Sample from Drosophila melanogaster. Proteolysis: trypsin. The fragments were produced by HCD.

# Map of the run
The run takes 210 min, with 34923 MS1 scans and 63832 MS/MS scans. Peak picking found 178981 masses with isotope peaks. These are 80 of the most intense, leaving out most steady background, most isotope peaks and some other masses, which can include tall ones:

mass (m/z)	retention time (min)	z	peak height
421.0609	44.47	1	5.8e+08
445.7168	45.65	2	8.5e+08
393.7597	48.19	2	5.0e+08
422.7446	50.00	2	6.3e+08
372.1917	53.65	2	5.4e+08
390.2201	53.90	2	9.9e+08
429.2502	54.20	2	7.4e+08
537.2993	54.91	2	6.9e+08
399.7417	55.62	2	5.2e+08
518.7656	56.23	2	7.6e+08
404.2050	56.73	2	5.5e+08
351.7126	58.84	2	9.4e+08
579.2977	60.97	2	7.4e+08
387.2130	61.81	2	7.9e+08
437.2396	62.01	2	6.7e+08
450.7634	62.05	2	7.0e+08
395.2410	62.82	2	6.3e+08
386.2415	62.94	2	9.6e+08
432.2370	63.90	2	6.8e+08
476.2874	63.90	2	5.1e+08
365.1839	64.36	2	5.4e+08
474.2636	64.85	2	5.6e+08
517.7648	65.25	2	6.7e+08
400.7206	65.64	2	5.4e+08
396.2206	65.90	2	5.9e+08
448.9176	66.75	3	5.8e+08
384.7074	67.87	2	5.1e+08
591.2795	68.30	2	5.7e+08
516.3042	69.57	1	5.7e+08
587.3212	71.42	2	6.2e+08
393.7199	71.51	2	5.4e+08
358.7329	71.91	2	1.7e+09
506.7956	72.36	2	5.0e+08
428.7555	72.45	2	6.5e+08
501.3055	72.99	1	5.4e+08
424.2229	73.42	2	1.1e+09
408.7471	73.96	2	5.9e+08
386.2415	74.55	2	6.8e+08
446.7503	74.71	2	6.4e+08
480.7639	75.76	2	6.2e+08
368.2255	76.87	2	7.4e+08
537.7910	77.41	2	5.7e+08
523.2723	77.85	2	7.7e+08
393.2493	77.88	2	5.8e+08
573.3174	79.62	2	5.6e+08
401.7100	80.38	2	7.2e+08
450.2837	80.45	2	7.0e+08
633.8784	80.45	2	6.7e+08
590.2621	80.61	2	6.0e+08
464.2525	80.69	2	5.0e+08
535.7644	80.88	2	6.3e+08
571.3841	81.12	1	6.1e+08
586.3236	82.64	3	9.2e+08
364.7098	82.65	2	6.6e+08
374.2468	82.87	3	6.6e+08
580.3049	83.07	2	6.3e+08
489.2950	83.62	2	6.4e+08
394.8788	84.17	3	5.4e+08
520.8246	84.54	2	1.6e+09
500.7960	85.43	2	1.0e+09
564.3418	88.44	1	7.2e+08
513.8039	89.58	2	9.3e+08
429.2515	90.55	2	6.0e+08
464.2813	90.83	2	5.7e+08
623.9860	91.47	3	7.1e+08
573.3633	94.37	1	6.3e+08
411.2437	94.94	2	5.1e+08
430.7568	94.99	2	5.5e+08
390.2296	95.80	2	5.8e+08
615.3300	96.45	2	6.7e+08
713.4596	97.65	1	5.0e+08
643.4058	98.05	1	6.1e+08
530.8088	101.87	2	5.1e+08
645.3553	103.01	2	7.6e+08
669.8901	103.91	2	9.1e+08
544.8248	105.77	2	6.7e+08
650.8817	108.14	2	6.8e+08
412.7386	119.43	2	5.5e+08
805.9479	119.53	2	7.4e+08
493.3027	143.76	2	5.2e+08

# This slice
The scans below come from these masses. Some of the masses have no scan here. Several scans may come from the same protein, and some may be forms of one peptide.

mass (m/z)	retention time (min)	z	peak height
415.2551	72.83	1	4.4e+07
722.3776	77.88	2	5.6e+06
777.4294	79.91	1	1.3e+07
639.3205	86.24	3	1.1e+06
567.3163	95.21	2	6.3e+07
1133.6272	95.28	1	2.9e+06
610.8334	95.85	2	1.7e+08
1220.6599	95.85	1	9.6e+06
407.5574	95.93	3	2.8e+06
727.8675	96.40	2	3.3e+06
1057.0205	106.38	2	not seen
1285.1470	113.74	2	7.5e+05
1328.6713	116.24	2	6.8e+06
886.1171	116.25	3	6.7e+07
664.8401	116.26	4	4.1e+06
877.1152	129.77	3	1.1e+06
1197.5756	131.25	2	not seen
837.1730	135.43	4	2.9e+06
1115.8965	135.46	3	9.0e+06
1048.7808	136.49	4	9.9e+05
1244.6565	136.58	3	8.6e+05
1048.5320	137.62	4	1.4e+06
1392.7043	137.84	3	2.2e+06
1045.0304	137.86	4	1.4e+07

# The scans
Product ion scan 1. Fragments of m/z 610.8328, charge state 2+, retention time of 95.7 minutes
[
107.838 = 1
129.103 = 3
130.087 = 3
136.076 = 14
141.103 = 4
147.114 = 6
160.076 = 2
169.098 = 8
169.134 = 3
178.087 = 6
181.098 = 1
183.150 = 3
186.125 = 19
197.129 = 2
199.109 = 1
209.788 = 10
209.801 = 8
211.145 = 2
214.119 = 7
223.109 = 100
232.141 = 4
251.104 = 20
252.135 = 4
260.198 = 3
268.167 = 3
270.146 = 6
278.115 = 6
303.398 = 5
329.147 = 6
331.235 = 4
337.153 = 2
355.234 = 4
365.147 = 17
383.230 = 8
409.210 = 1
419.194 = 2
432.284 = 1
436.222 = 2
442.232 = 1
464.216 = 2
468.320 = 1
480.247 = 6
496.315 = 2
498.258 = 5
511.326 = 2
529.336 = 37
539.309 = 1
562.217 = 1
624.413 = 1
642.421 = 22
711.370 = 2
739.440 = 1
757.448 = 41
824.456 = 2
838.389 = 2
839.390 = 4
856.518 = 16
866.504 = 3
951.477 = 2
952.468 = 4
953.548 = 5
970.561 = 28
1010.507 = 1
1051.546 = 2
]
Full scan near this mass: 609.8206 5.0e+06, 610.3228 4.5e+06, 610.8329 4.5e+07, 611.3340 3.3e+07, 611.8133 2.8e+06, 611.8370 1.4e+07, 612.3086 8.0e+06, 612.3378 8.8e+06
Peak assignments: 147.114 is y1 +K | 260.198 is y2 +I | 331.235 is y3 +A | 432.284 is y4 +T | 529.336 is y5 +P | 642.421 is y6 +L | 757.448 is y7 +D | 856.518 is y8 +V | 970.561 is y9 +N | 251.104 is b2 +SY | 365.147 is b3 +N | 464.216 is b4 +V | 129.103 is y1-H2O | 130.087 is y1-NH3 | 511.326 is y5-H2O | 624.413 is y6-H2O | 739.440 is y7-H2O | 562.217 is b5-NH3 | 223.109 is a2 | 337.153 is a3 | 436.222 is a4 | 181.098 is internal PT-H2O | 183.150 is internal LP-CO | 186.125 is internal NV-CO | 199.109 is internal PT | 211.145 is internal LP | 214.119 is internal NV | 252.135 is internal PTA-H2O | 270.146 is internal PTA | 278.115 is internal YN | 329.147 is internal NVD | 383.230 is internal LPTA | 442.232 is internal NVDL | 136.076 is imm(Y)
Candidates:
#1 SYNVDLPTAIK: confident, 99%
Source protein: aldehyde dehydrogenase (NAD(+)) (Q4QPQ0)

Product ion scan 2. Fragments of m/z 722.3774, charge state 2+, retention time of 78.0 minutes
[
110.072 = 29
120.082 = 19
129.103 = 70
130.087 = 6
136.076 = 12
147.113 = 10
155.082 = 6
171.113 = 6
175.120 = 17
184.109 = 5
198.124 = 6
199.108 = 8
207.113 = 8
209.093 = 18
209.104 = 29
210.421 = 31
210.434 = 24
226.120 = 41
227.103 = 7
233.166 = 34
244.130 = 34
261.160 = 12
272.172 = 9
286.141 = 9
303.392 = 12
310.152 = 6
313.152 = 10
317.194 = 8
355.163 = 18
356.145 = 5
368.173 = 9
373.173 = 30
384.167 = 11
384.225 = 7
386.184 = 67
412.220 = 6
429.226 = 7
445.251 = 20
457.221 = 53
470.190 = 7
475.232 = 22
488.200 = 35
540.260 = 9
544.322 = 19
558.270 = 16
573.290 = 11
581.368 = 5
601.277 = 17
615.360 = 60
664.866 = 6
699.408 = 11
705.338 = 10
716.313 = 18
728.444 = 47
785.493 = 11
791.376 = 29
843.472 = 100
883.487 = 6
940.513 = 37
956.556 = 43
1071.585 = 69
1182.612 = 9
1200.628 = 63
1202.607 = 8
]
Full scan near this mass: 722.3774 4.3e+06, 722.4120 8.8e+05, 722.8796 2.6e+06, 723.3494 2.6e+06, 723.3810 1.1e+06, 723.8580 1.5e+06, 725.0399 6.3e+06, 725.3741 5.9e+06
Peak assignments: 175.120 is y1 +R | 317.194 is y3 +AA | 445.251 is y4 +Q | 544.322 is y5 +V | 615.360 is y6 +A | 728.444 is y7 +I | 843.472 is y8 +D | 956.556 is y9 +I | 1071.585 is y10 +D | 1200.628 is y11 +E | 664.866 is y12^2+ +K | 244.130 is b2 +DK | 373.173 is b3 +E | 488.200 is b4 +D | 716.313 is b6 +ID | 1182.612 is y11-H2O | 226.120 is b2-H2O | 227.103 is b2-NH3 | 355.163 is b3-H2O | 356.145 is b3-NH3 | 470.190 is b4-H2O | 171.113 is internal AV
Candidates:
#1 DKEDIDIAVQAAR: confident, 99%
Source protein: aldehyde dehydrogenase (NAD(+)) (Q4QPQ0)

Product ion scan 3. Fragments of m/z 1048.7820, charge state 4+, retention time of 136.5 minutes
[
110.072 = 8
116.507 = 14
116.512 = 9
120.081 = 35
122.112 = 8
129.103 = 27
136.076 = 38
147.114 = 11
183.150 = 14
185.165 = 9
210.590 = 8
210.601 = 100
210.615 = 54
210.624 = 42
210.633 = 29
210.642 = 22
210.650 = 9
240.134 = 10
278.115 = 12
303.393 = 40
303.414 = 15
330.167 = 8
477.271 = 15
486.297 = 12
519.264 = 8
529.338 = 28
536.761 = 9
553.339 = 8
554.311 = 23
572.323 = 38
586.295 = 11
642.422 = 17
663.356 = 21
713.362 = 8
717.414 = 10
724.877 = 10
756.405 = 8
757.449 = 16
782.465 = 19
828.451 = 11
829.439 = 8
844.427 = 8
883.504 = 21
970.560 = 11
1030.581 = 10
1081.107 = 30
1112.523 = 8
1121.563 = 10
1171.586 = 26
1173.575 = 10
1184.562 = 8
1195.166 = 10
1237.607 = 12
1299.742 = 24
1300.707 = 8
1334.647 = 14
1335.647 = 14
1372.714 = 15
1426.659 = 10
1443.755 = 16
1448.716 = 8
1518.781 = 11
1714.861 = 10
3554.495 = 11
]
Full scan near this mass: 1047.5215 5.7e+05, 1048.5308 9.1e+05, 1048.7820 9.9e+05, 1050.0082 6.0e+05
Peak assignments: 147.114 is y1 +K | 529.338 is y5 | 642.422 is y6 +L | 757.449 is y7 +D | 970.560 is y9 +NV | 1714.861 is y15 | 1121.563 is y20^2+ | 536.761 is b9^2+ | 1171.586 is b10 +V | 586.295 is b10^2+ | 1334.647 is b11 +Y | 1518.781 is b13 +LA | 129.103 is y1-H2O | 477.271 is y9-NH3^2+ | 330.167 is internal SLE | 136.076 is imm(Y) | 1335.647 is b11 13C
Candidates:
#1 LADLMERDQVYLASLETLDNGKPYSM[Oxidation]SYNVDLPTAIK isolated at M+2: fairly confident, 85%
#2 none of these: doubtful, 15%
Source protein: aldehyde dehydrogenase (NAD(+)) (Q4QPQ0)

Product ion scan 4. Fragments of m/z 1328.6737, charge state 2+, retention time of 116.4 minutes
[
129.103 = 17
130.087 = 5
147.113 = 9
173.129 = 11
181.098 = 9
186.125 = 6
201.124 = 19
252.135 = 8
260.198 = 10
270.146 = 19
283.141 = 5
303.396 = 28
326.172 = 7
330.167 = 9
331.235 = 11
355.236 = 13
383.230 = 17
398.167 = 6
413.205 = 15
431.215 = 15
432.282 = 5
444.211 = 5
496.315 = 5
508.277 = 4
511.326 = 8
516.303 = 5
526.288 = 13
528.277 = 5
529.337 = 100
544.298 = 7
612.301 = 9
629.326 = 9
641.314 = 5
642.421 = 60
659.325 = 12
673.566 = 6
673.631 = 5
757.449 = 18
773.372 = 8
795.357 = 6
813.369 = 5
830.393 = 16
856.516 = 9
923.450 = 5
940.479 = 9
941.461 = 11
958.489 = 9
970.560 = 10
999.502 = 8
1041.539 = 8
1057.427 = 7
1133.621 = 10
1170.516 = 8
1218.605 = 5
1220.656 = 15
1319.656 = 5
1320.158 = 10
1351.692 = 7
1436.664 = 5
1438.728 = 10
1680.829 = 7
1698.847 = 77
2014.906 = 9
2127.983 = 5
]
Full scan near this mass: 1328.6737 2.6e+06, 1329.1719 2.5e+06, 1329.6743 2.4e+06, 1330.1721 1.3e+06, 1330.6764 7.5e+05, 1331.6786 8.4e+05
Against scan 1, this peptide measures about 1435.68 Da heavier. Recurring here: that scan's y2, y3, y4, y5, y6, y7, y8 and y9.
Peak assignments: 147.113 is y1 +K | 260.198 is y2 +I | 331.235 is y3 +A | 432.282 is y4 +T | 529.337 is y5 +P | 642.421 is y6 +L | 757.449 is y7 +D | 856.516 is y8 +V | 970.560 is y9 +N | 1133.621 is y10 +Y | 1220.656 is y11 +S | 1351.692 is y12 +M | 1438.728 is y13 +S | 1698.847 is y15 +PY | 999.502 is y18^2+ +NGK | 201.124 is b2 +SL | 330.167 is b3 +E | 431.215 is b4 +T | 544.298 is b5 +L | 659.325 is b6 +D | 773.372 is b7 +N | 830.393 is b8 +G | 958.489 is b9 +K | 1218.605 is b11 +PY | 2014.906 is b18 | 2127.983 is b19 +L | 129.103 is y1-H2O | 130.087 is y1-NH3 | 511.326 is y5-H2O | 1680.829 is y15-H2O | 413.205 is b4-H2O | 526.288 is b5-H2O | 641.314 is b6-H2O | 813.369 is b8-NH3 | 940.479 is b9-H2O | 941.461 is b9-NH3 | 173.129 is a2 | 516.303 is a5 | 1319.656 is parent-H2O^2+ | 1320.158 is parent-NH3^2+ | 186.125 is internal GK | 252.135 is internal PTA-H2O | 270.146 is internal PTA | 326.172 is internal DLP | 383.230 is internal LPTA | 444.211 is internal TLDN
Candidates:
#1 SLETLDNGKPYSMSYNVDLPTAIK: confident, 99%
Source protein: aldehyde dehydrogenase (NAD(+)) (Q4QPQ0)

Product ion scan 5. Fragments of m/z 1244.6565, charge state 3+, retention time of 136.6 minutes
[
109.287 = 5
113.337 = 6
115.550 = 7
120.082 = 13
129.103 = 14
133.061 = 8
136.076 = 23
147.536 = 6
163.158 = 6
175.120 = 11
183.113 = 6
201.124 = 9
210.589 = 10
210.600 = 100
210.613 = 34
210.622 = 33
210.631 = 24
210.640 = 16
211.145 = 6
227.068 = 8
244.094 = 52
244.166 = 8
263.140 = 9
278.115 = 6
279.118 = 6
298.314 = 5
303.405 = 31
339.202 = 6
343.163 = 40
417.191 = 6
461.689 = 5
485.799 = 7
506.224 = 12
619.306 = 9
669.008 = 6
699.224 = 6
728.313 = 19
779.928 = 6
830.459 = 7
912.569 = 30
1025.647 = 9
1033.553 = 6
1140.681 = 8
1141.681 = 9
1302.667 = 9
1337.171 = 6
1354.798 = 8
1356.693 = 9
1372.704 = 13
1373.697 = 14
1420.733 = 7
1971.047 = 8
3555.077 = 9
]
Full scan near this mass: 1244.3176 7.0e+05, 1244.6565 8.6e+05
Peak assignments: 175.120 is y1 +R | 912.569 is y8 | 1025.647 is y9 +L | 1140.681 is y10 +D | 1420.733 is y25^2+ | 244.094 is b2 +DQ | 343.163 is b3 +V | 506.224 is b4 +Y | 619.306 is b5 +L | 227.068 is b2-NH3 | 136.076 is imm(Y) | 1141.681 is y10 13C
Candidates:
#1 DQVYLASLETLDN[Deamidated]GKPYSMSYNVDLPTAIKNLR isolated at M+2: tentative, 45%
#2 DQVYLASLETLDNGKPYSMSYNVDLPTAIKNLR isolated at M+3: doubtful, 35%
#3 DQVYLASLETLDNGKPYSMSYN[Deamidated]VDLPTAIKNLR isolated at M+2: doubtful, 10%
The extra dalton could be deamidation or an isotope peak.
Source protein: aldehyde dehydrogenase (NAD(+)) (Q4QPQ0)

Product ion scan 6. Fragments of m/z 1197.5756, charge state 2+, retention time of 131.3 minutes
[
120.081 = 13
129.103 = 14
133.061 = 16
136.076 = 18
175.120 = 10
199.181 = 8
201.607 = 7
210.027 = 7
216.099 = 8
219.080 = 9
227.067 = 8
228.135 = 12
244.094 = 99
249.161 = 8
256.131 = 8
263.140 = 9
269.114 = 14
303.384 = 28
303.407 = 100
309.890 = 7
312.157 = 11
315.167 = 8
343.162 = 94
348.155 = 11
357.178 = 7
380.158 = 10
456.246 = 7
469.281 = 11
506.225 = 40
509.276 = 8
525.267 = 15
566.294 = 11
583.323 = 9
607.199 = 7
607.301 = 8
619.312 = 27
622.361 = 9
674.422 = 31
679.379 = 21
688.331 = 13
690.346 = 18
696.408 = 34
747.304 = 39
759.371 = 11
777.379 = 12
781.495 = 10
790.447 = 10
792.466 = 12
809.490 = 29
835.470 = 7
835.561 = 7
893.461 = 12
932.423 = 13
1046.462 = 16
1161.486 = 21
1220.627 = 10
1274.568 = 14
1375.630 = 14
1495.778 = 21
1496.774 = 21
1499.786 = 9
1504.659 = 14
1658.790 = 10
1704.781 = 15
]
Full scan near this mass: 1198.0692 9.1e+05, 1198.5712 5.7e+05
Peak assignments: 269.114 is y2 +SY | 747.304 is y6 | 932.423 is y8 +GK | 1046.462 is y9 +N | 1161.486 is y10 +D | 1274.568 is y11 +L | 1375.630 is y12 +T | 1504.659 is y13 +E | 1704.781 is y15 +SL | 244.094 is b2 +DQ | 343.162 is b3 +V | 506.225 is b4 +Y | 619.312 is b5 +L | 690.346 is b6 +A | 777.379 is b7 +S | 227.067 is b2-NH3 | 759.371 is b7-H2O | 216.099 is a2 | 315.167 is a3 | 219.080 is internal SM | 228.135 is internal QV | 263.140 is internal VY | 348.155 is internal PYS | 136.076 is imm(Y)
Candidates:
#1 DQVYLASLETLDNGKPYSMSY: fairly confident, 90%
Source protein: aldehyde dehydrogenase (NAD(+)) (Q4QPQ0)

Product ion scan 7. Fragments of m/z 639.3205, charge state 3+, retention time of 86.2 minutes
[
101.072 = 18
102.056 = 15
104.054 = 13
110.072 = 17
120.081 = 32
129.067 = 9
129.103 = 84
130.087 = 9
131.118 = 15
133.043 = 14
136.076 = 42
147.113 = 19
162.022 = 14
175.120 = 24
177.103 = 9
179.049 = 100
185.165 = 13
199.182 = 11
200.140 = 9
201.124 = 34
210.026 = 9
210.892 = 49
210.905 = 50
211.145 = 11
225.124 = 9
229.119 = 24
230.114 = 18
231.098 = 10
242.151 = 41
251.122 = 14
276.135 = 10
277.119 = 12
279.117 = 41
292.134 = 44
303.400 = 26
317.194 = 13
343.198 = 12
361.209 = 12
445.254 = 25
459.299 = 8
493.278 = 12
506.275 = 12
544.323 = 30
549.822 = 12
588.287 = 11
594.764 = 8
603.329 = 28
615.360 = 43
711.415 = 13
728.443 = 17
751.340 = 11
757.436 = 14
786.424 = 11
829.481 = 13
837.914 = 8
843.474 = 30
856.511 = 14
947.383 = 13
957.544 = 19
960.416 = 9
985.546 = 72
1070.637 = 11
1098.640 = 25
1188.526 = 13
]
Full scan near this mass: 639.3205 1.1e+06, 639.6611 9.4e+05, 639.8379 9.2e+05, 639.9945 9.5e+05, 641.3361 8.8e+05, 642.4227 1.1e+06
Compared with scan 2, this peptide measures about 472.20 Da heavier. The peaks in common include that scan's y1, y3, y4, y5, y6, y7 and y8. Shifted by that mass: scan 2's b4 to 960.416 (b8 here), b6 to 1188.526 (b10 here).
Peak assignments: 175.120 is y1 +R | 317.194 is y3 +AA | 445.254 is y4 +Q | 544.323 is y5 +V | 615.360 is y6 +A | 728.443 is y7 +I | 843.474 is y8 +D | 837.914 is y15^2+ | 242.151 is b2 +IQ | 960.416 is b8 | 1188.526 is b10 +ID | 594.764 is b10^2+ | 711.415 is y7-NH3 | 225.124 is b2-NH3 | 101.072 is imm(Q) | 102.056 is imm(E) | 133.043 is imm(C(cam))
Candidates:
#1 IQC[Carbamidomethyl]ADKEDIDIAVQAAR: fairly confident, 90%
Source protein: aldehyde dehydrogenase (NAD(+)) (Q4QPQ0)

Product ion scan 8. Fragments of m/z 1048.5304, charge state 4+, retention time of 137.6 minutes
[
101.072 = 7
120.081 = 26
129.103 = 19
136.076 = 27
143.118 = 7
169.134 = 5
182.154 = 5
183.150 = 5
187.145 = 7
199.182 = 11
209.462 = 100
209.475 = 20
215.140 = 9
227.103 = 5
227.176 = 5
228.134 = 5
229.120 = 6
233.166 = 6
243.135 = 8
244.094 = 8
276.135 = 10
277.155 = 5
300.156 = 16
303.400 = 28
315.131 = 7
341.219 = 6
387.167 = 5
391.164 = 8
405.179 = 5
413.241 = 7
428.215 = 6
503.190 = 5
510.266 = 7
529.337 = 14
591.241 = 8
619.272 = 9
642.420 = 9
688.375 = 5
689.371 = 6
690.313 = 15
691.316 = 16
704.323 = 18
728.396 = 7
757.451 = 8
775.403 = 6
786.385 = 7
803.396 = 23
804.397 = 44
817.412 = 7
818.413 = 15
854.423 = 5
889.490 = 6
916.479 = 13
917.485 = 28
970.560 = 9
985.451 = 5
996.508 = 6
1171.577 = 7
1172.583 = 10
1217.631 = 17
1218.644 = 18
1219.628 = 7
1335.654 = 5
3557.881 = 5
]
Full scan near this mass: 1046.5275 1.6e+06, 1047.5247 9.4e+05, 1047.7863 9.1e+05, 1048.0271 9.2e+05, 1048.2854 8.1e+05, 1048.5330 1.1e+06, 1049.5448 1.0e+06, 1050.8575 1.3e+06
Peak assignments: 529.337 is y5 | 642.420 is y6 +L | 757.451 is y7 +D | 970.560 is y9 +NV | 300.156 is b3 +LAD | 413.241 is b4 +L | 1171.577 is b10 | 803.396 is b14^2+ | 129.103 is y1-H2O | 101.072 is imm(Q) | 136.076 is imm(Y) | 1172.583 is b10 13C
Candidates:
#1 LADLMERDQVYLASLETLDNGKPYSM[Oxidation]SYNVDLPTAIK isolated at M+1: doubtful, 35%
#2 LADLMERDQVYLASLETLDN[Deamidated]GKPYSM[Oxidation]SYNVDLPTAIK: doubtful, 25%
#3 none of these: tentative, 40%
The extra dalton could be deamidation or an isotope peak.
Source protein: aldehyde dehydrogenase (NAD(+)) (Q4QPQ0), if the peptide is right

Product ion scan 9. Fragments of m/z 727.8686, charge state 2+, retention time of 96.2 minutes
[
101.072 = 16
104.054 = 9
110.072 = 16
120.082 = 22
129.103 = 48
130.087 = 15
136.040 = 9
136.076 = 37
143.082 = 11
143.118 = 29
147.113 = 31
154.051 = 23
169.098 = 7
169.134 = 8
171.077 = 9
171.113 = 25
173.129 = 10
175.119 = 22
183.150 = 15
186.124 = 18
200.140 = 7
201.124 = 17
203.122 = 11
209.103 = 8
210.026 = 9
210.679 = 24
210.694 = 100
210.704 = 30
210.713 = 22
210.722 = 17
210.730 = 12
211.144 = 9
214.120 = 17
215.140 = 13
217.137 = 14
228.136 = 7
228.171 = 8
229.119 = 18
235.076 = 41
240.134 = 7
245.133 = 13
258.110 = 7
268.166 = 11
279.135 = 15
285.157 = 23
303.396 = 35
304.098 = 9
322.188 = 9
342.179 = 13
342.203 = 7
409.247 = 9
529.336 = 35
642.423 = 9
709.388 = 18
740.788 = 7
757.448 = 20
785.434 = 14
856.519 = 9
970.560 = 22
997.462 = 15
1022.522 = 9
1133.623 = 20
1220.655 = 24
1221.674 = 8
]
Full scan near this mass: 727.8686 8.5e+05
Relative to scan 1, the neutral mass is about 234.07 Da heavier. Shared peaks include scan 1's y1, y5, y6, y7, y8 and y9.
Peak assignments: 147.113 is y1 +K | 529.336 is y5 | 642.423 is y6 +L | 757.448 is y7 +D | 856.519 is y8 +V | 970.560 is y9 +N | 1133.623 is y10 +Y | 1220.655 is y11 +S | 235.076 is b2 +SM[Oxidation] | 129.103 is y1-H2O | 130.087 is y1-NH3 | 171.077 is b2-CH4SO | 258.110 is b3-CH4SO | 304.098 is b3-H2O | 104.054 is imm(M) | 136.076 is imm(Y)
Candidates:
#1 SM[Oxidation]SYNVDLPTAIK: confident, 99%
Source protein: aldehyde dehydrogenase (NAD(+)) (Q4QPQ0)

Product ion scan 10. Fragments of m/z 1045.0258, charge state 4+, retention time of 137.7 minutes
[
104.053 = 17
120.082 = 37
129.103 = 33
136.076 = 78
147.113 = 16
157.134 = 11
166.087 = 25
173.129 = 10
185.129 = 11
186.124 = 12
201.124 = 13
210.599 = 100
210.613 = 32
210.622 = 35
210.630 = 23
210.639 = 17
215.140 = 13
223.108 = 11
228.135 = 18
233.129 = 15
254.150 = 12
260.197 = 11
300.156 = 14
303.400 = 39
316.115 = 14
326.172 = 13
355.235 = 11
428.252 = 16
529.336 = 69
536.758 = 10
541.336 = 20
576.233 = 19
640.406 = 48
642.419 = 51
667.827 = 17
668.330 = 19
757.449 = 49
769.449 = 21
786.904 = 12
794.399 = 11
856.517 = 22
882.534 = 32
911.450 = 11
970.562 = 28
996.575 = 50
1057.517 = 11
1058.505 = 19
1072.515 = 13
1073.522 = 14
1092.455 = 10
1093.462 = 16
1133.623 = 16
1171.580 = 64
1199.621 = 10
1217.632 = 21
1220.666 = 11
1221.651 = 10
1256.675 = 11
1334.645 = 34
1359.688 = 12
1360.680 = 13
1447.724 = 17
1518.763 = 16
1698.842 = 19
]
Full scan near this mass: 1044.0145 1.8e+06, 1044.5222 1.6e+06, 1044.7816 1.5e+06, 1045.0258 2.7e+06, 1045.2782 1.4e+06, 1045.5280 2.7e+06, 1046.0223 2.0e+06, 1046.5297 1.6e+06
Peak assignments: 147.113 is y1 +K | 260.197 is y2 +I | 529.336 is y5 +PTA | 642.419 is y6 +L | 757.449 is y7 +D | 856.517 is y8 +V | 970.562 is y9 +N | 1133.623 is y10 +Y | 1220.666 is y11 +S | 1698.842 is y15 | 1057.517 is y19^2+ | 185.129 is b2 +LA | 300.156 is b3 +D | 1072.515 is b9 | 536.758 is b9^2+ | 1171.580 is b10 +V | 1334.645 is b11 +Y | 667.827 is b11^2+ | 1447.724 is b12 +L | 1518.763 is b13 +A | 129.103 is y1-H2O | 794.399 is b14-H2O^2+ | 157.134 is a2 | 173.129 is internal SL-CO | 186.124 is internal GK | 201.124 is internal SL | 215.140 is internal TL | 228.135 is internal QV | 326.172 is internal DLP | 104.053 is imm(M) | 136.076 is imm(Y) | 668.330 is b11^2+ 13C | 1073.522 is b9 13C
Candidates:
#1 LADLMERDQVYLASLETLDN[Deamidated]GKPYSMSYNVDLPTAIK isolated at M+2: fairly confident, 90%
Source protein: aldehyde dehydrogenase (NAD(+)) (Q4QPQ0)

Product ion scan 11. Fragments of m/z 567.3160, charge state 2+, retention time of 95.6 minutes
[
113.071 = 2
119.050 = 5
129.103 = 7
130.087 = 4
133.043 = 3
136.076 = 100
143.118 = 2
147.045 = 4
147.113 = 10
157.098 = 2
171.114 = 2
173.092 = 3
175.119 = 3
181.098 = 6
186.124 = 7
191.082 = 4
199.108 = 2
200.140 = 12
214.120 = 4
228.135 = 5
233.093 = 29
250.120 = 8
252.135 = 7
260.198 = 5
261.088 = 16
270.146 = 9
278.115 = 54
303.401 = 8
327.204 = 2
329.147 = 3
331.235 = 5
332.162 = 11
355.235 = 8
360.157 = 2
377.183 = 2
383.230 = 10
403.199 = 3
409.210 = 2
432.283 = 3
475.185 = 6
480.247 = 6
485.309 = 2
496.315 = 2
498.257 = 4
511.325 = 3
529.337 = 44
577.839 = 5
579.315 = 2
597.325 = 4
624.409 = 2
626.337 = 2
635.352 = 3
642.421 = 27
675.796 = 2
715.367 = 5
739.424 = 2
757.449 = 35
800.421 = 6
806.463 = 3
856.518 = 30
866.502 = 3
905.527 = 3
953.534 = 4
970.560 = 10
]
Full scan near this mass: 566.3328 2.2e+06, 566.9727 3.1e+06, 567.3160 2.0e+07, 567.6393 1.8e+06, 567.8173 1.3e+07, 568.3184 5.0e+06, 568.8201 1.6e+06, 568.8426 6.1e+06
Relative to scan 1, the neutral mass is about 87.03 Da lighter. The peaks in common include that scan's y2, y3, y4, y5, y6, y7, y8 and y9. Moved by the same mass: scan 1's b3 to 278.115 (b2 here), b4 to 377.183 (b3 here).
Peak assignments: 147.113 is y1 +K | 260.198 is y2 +I | 331.235 is y3 +A | 432.283 is y4 +T | 529.337 is y5 +P | 642.421 is y6 +L | 757.449 is y7 +D | 856.518 is y8 +V | 970.560 is y9 +N | 278.115 is b2 +YN | 377.183 is b3 +V | 129.103 is y1-H2O | 130.087 is y1-NH3 | 511.325 is y5-H2O | 624.409 is y6-H2O | 953.534 is y9-NH3 | 261.088 is b2-NH3 | 360.157 is b3-NH3 | 475.185 is b4-NH3 | 250.120 is a2 | 171.114 is internal PT-CO | 173.092 is internal TA | 181.098 is internal PT-H2O | 186.124 is internal NV-CO | 199.108 is internal PT | 214.120 is internal NV | 252.135 is internal PTA-H2O | 270.146 is internal PTA | 329.147 is internal NVD | 383.230 is internal LPTA | 136.076 is imm(Y)
Candidates:
#1 YNVDLPTAIK: confident, 99%
Source protein: aldehyde dehydrogenase (NAD(+)) (Q4QPQ0)

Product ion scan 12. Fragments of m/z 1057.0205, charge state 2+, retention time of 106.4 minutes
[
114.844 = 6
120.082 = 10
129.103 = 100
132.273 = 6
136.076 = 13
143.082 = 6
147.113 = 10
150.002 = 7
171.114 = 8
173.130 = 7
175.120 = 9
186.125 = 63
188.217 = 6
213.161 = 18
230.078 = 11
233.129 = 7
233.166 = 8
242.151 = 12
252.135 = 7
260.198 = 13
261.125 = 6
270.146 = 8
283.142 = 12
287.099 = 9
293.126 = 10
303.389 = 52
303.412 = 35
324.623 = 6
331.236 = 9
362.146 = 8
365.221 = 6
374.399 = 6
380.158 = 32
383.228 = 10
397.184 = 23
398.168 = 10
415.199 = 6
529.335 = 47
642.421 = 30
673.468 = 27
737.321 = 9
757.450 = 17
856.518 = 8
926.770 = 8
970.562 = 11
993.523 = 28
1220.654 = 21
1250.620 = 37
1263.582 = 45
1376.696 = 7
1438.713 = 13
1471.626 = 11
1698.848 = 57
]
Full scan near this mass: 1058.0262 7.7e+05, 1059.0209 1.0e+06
Compared with scan 4, this peptide measures about 543.31 Da lighter. Shared peaks include that scan's y5, y6, y7, y8, y9, y11, y13 and y15. Shifted by that mass: scan 4's b18 to 1471.626 (b13 here).
Peak assignments: 147.113 is y1 +K | 260.198 is y2 +I | 331.236 is y3 +A | 529.335 is y5 +PT | 642.421 is y6 +L | 757.450 is y7 +D | 856.518 is y8 +V | 970.562 is y9 +N | 1220.654 is y11 +SY | 1438.713 is y13 +SM | 1698.848 is y15 +PY | 230.078 is b2 +DN | 287.099 is b3 +G | 415.199 is b4 +K | 1471.626 is b13 | 129.103 is y1-H2O | 397.184 is b4-H2O | 398.168 is b4-NH3 | 252.135 is internal PTA-H2O | 270.146 is internal PTA | 383.228 is internal LPTA | 136.076 is imm(Y)
Candidates:
#1 DNGKPYSMSYNVDLPTAIK: confident, 99%
Source protein: aldehyde dehydrogenase (NAD(+)) (Q4QPQ0)

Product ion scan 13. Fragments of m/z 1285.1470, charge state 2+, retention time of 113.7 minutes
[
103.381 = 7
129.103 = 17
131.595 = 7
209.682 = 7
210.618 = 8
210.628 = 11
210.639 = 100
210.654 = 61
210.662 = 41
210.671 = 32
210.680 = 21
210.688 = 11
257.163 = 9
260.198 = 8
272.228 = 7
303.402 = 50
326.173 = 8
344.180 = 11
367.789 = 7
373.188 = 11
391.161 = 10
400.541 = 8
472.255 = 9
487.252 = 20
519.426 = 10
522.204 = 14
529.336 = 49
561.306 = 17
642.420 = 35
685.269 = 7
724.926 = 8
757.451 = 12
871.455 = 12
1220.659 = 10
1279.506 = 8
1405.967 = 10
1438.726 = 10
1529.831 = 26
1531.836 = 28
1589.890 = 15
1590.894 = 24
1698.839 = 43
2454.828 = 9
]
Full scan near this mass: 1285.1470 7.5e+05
Relative to scan 4, this peptide measures about 87.05 Da lighter. The peaks in common include scan 4's y2, y5, y6, y7, y11, y13 and y15. Moved by the same mass: scan 4's b9 to 871.455 (b8 here).
Peak assignments: 260.198 is y2 +IK | 529.336 is y5 +PTA | 642.420 is y6 +L | 757.451 is y7 +D | 1220.659 is y11 | 1438.726 is y13 +SM | 1698.839 is y15 +PY | 344.180 is b3 +LET | 871.455 is b8 | 129.103 is y1-H2O | 326.173 is b3-H2O
Candidates:
#1 LETLDNGKPYSMSYNVDLPTAIK: fairly confident, 90%
Source protein: aldehyde dehydrogenase (NAD(+)) (Q4QPQ0)

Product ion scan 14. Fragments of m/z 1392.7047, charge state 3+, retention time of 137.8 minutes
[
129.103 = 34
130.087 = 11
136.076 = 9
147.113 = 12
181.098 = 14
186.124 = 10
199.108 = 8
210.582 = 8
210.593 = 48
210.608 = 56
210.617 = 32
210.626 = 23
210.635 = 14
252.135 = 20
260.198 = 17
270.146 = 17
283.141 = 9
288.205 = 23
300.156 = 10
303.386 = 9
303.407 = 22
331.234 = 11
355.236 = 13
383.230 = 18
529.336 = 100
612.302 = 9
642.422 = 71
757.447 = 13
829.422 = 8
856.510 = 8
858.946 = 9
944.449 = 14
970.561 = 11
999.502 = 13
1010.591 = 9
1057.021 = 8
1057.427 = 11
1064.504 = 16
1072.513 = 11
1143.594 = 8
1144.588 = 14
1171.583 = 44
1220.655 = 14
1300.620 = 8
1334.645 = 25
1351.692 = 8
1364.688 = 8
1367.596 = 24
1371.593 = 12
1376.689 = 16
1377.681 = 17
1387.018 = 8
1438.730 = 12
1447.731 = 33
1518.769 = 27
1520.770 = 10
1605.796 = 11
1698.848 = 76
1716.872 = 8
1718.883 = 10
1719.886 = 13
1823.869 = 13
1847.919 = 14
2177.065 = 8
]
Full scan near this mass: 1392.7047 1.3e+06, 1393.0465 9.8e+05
Peak assignments: 147.113 is y1 +K | 260.198 is y2 +I | 331.234 is y3 +A | 529.336 is y5 +PT | 642.422 is y6 +L | 757.447 is y7 +D | 856.510 is y8 +V | 970.561 is y9 +N | 1220.655 is y11 +SY | 1351.692 is y12 +M | 1438.730 is y13 +S | 1698.848 is y15 +PY | 999.502 is y18^2+ +NGK | 1057.021 is y19^2+ +D | 300.156 is b3 +LAD | 829.422 is b7 | 944.449 is b8 +D | 1072.513 is b9 +Q | 1171.583 is b10 +V | 1334.645 is b11 +Y | 1447.731 is b12 +L | 1518.769 is b13 +A | 1605.796 is b14 +S | 1718.883 is b15 +L | 1847.919 is b16 +E | 129.103 is y1-H2O | 130.087 is y1-NH3 | 1143.594 is a10 | 181.098 is internal PT-H2O | 186.124 is internal GK | 199.108 is internal PT | 252.135 is internal PTA-H2O | 270.146 is internal PTA | 383.230 is internal LPTA | 136.076 is imm(Y) | 1144.588 is a10 13C | 1719.886 is b15 13C
Candidates:
#1 LADLMERDQVYLASLETLDNGKPYSMSYNVDLPTAIK isolated at M+2: fairly confident, 95%
Source protein: aldehyde dehydrogenase (NAD(+)) (Q4QPQ0)

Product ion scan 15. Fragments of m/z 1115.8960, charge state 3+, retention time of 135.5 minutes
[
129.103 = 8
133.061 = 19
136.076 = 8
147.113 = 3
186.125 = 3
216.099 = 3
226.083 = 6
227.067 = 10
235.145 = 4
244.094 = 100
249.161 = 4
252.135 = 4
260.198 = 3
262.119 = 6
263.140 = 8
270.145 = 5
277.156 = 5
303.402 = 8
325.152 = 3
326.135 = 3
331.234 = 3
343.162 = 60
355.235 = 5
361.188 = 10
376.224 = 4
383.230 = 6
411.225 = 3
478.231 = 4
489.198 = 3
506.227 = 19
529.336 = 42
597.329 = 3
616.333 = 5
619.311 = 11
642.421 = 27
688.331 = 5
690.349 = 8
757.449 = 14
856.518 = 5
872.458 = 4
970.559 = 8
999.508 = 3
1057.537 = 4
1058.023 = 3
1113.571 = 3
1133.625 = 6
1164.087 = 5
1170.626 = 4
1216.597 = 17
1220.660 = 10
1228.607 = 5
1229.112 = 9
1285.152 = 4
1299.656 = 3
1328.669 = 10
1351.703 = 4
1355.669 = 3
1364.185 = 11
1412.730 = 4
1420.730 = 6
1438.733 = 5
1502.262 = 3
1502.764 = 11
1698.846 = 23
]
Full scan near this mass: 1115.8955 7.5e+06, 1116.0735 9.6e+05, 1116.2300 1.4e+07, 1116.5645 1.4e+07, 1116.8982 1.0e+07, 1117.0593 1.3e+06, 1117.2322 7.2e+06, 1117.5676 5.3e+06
Compared with scan 4, this peptide measures about 689.33 Da heavier. Recurring here: that scan's y8, y9, y10, y11, y12, y13, y15 and y18^2+.
Peak assignments: 147.113 is y1 +K | 260.198 is y2 +I | 331.234 is y3 +A | 529.336 is y5 +PT | 642.421 is y6 +L | 757.449 is y7 +D | 856.518 is y8 +V | 970.559 is y9 +N | 1133.625 is y10 +Y | 1220.660 is y11 +S | 1351.703 is y12 +M | 1438.733 is y13 +S | 1698.846 is y15 +PY | 999.508 is y18^2+ +NGK | 1113.571 is y20^2+ +LD | 1164.087 is y21^2+ +T | 1228.607 is y22^2+ +E | 1285.152 is y23^2+ +L | 1328.669 is y24^2+ +S | 1364.185 is y25^2+ +A | 1420.730 is y26^2+ +L | 1502.262 is y27^2+ +Y | 244.094 is b2 +DQ | 343.162 is b3 +V | 506.227 is b4 +Y | 619.311 is b5 +L | 690.349 is b6 +A | 129.103 is y1-H2O | 1355.669 is y25-NH3^2+ | 226.083 is b2-H2O | 227.067 is b2-NH3 | 325.152 is b3-H2O | 326.135 is b3-NH3 | 489.198 is b4-NH3 | 872.458 is b8-H2O | 216.099 is a2 | 478.231 is a4 | 186.125 is internal GK | 235.145 is internal VY-CO | 249.161 is internal YL-CO | 252.135 is internal PTA-H2O | 263.140 is internal VY | 270.145 is internal PTA | 277.156 is internal YL | 376.224 is internal VYL | 383.230 is internal LPTA | 136.076 is imm(Y) | 1229.112 is y22^2+ 13C | 1502.764 is y27^2+ 13C
Candidates:
#1 DQVYLASLETLDNGKPYSMSYNVDLPTAIK: confident, 99%
Source protein: aldehyde dehydrogenase (NAD(+)) (Q4QPQ0)

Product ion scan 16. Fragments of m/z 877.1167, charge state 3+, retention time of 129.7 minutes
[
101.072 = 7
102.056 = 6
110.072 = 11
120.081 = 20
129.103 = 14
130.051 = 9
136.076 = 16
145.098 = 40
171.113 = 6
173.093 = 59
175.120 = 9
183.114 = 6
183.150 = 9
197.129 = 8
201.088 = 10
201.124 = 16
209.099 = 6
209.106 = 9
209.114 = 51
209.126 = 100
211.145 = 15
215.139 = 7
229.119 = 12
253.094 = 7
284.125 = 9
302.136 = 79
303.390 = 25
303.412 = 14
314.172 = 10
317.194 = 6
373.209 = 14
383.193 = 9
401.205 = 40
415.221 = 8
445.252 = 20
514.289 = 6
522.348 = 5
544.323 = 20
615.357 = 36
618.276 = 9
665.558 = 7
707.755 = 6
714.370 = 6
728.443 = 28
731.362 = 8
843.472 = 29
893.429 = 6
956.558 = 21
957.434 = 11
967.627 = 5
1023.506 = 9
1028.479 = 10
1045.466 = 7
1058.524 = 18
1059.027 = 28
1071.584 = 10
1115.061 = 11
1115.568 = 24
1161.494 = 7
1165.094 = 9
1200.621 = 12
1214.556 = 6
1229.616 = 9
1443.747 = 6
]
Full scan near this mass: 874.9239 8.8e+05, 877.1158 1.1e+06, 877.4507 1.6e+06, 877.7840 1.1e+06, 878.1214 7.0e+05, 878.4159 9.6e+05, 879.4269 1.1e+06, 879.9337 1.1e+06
Against scan 7, this peptide measures about 713.39 Da heavier. Shared peaks include scan 7's y1, y3, y4, y5, y6, y7 and y8.
Peak assignments: 175.120 is y1 +R | 317.194 is y3 +AA | 445.252 is y4 +Q | 544.323 is y5 +V | 615.357 is y6 +A | 728.443 is y7 +I | 843.472 is y8 +D | 956.558 is y9 +I | 1071.584 is y10 +D | 1200.621 is y11 +E | 1443.747 is y13 +DK | 1058.524 is y19^2+ | 1115.061 is y20^2+ +I | 173.093 is b2 +TA | 302.136 is b3 +E | 401.205 is b4 +V | 514.289 is b5 +I | 714.370 is b7 +AE | 893.429 is y16-NH3^2+ | 284.125 is b3-H2O | 383.193 is b4-H2O | 145.098 is a2 | 373.209 is a4 | 171.113 is internal AV | 201.088 is internal AE | 201.124 is internal EV-CO | 229.119 is internal EV | 314.172 is internal IAE | 101.072 is imm(Q) | 102.056 is imm(E) | 1059.027 is y19^2+ 13C | 1115.568 is y20^2+ 13C
Candidates:
#1 TAEVIAEIQC[Carbamidomethyl]ADKEDIDIAVQAAR: confident, 99%
Source protein: aldehyde dehydrogenase (NAD(+)) (Q4QPQ0)

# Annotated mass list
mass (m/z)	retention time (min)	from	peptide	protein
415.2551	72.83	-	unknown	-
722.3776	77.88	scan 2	DKEDIDIAVQAAR	aldehyde dehydrogenase (NAD(+)) (Q4QPQ0)
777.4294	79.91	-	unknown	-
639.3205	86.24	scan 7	IQC[Carbamidomethyl]ADKEDIDIAVQAAR	aldehyde dehydrogenase (NAD(+)) (Q4QPQ0)
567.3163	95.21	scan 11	YNVDLPTAIK	aldehyde dehydrogenase (NAD(+)) (Q4QPQ0)
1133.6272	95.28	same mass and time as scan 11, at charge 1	YNVDLPTAIK	aldehyde dehydrogenase (NAD(+)) (Q4QPQ0)
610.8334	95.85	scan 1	SYNVDLPTAIK	aldehyde dehydrogenase (NAD(+)) (Q4QPQ0)
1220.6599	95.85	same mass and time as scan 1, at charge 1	SYNVDLPTAIK	aldehyde dehydrogenase (NAD(+)) (Q4QPQ0)
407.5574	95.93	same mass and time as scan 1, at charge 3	SYNVDLPTAIK	aldehyde dehydrogenase (NAD(+)) (Q4QPQ0)
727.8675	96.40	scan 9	SM[Oxidation]SYNVDLPTAIK	aldehyde dehydrogenase (NAD(+)) (Q4QPQ0)
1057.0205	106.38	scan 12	DNGKPYSMSYNVDLPTAIK	aldehyde dehydrogenase (NAD(+)) (Q4QPQ0)
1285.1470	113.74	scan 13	LETLDNGKPYSMSYNVDLPTAIK	aldehyde dehydrogenase (NAD(+)) (Q4QPQ0)
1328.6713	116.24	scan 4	SLETLDNGKPYSMSYNVDLPTAIK	aldehyde dehydrogenase (NAD(+)) (Q4QPQ0)
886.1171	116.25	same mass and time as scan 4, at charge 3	SLETLDNGKPYSMSYNVDLPTAIK	aldehyde dehydrogenase (NAD(+)) (Q4QPQ0)
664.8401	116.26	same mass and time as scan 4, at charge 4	SLETLDNGKPYSMSYNVDLPTAIK	aldehyde dehydrogenase (NAD(+)) (Q4QPQ0)
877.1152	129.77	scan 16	TAEVIAEIQC[Carbamidomethyl]ADKEDIDIAVQAAR	aldehyde dehydrogenase (NAD(+)) (Q4QPQ0)
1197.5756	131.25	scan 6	DQVYLASLETLDNGKPYSMSY	aldehyde dehydrogenase (NAD(+)) (Q4QPQ0)
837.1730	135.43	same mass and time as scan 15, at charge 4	DQVYLASLETLDNGKPYSMSYNVDLPTAIK	aldehyde dehydrogenase (NAD(+)) (Q4QPQ0)
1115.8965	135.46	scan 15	DQVYLASLETLDNGKPYSMSYNVDLPTAIK	aldehyde dehydrogenase (NAD(+)) (Q4QPQ0)
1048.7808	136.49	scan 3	LADLMERDQVYLASLETLDNGKPYSM[Oxidation]SYNVDLPTAIK isolated at M+2	aldehyde dehydrogenase (NAD(+)) (Q4QPQ0)
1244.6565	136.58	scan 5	DQVYLASLETLDN[Deamidated]GKPYSMSYNVDLPTAIKNLR isolated at M+2 (uncertain)	aldehyde dehydrogenase (NAD(+)) (Q4QPQ0)
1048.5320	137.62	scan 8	LADLMERDQVYLASLETLDNGKPYSM[Oxidation]SYNVDLPTAIK isolated at M+1 (only a guess)	aldehyde dehydrogenase (NAD(+)) (Q4QPQ0), if the peptide is right
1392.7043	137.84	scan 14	LADLMERDQVYLASLETLDNGKPYSMSYNVDLPTAIK isolated at M+2	aldehyde dehydrogenase (NAD(+)) (Q4QPQ0)
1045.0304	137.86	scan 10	LADLMERDQVYLASLETLDN[Deamidated]GKPYSMSYNVDLPTAIK isolated at M+2	aldehyde dehydrogenase (NAD(+)) (Q4QPQ0)

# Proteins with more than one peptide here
- Scans 1, 2, 3, 4, 5, 6, 7, 9, 10, 11, 12, 13, 14, 15 and 16: 13 peptides of aldehyde dehydrogenase (NAD(+)) (Q4QPQ0). These scans cover residues 107-130 and 154-193 of its 563 residues. Scan 8 may belong here too.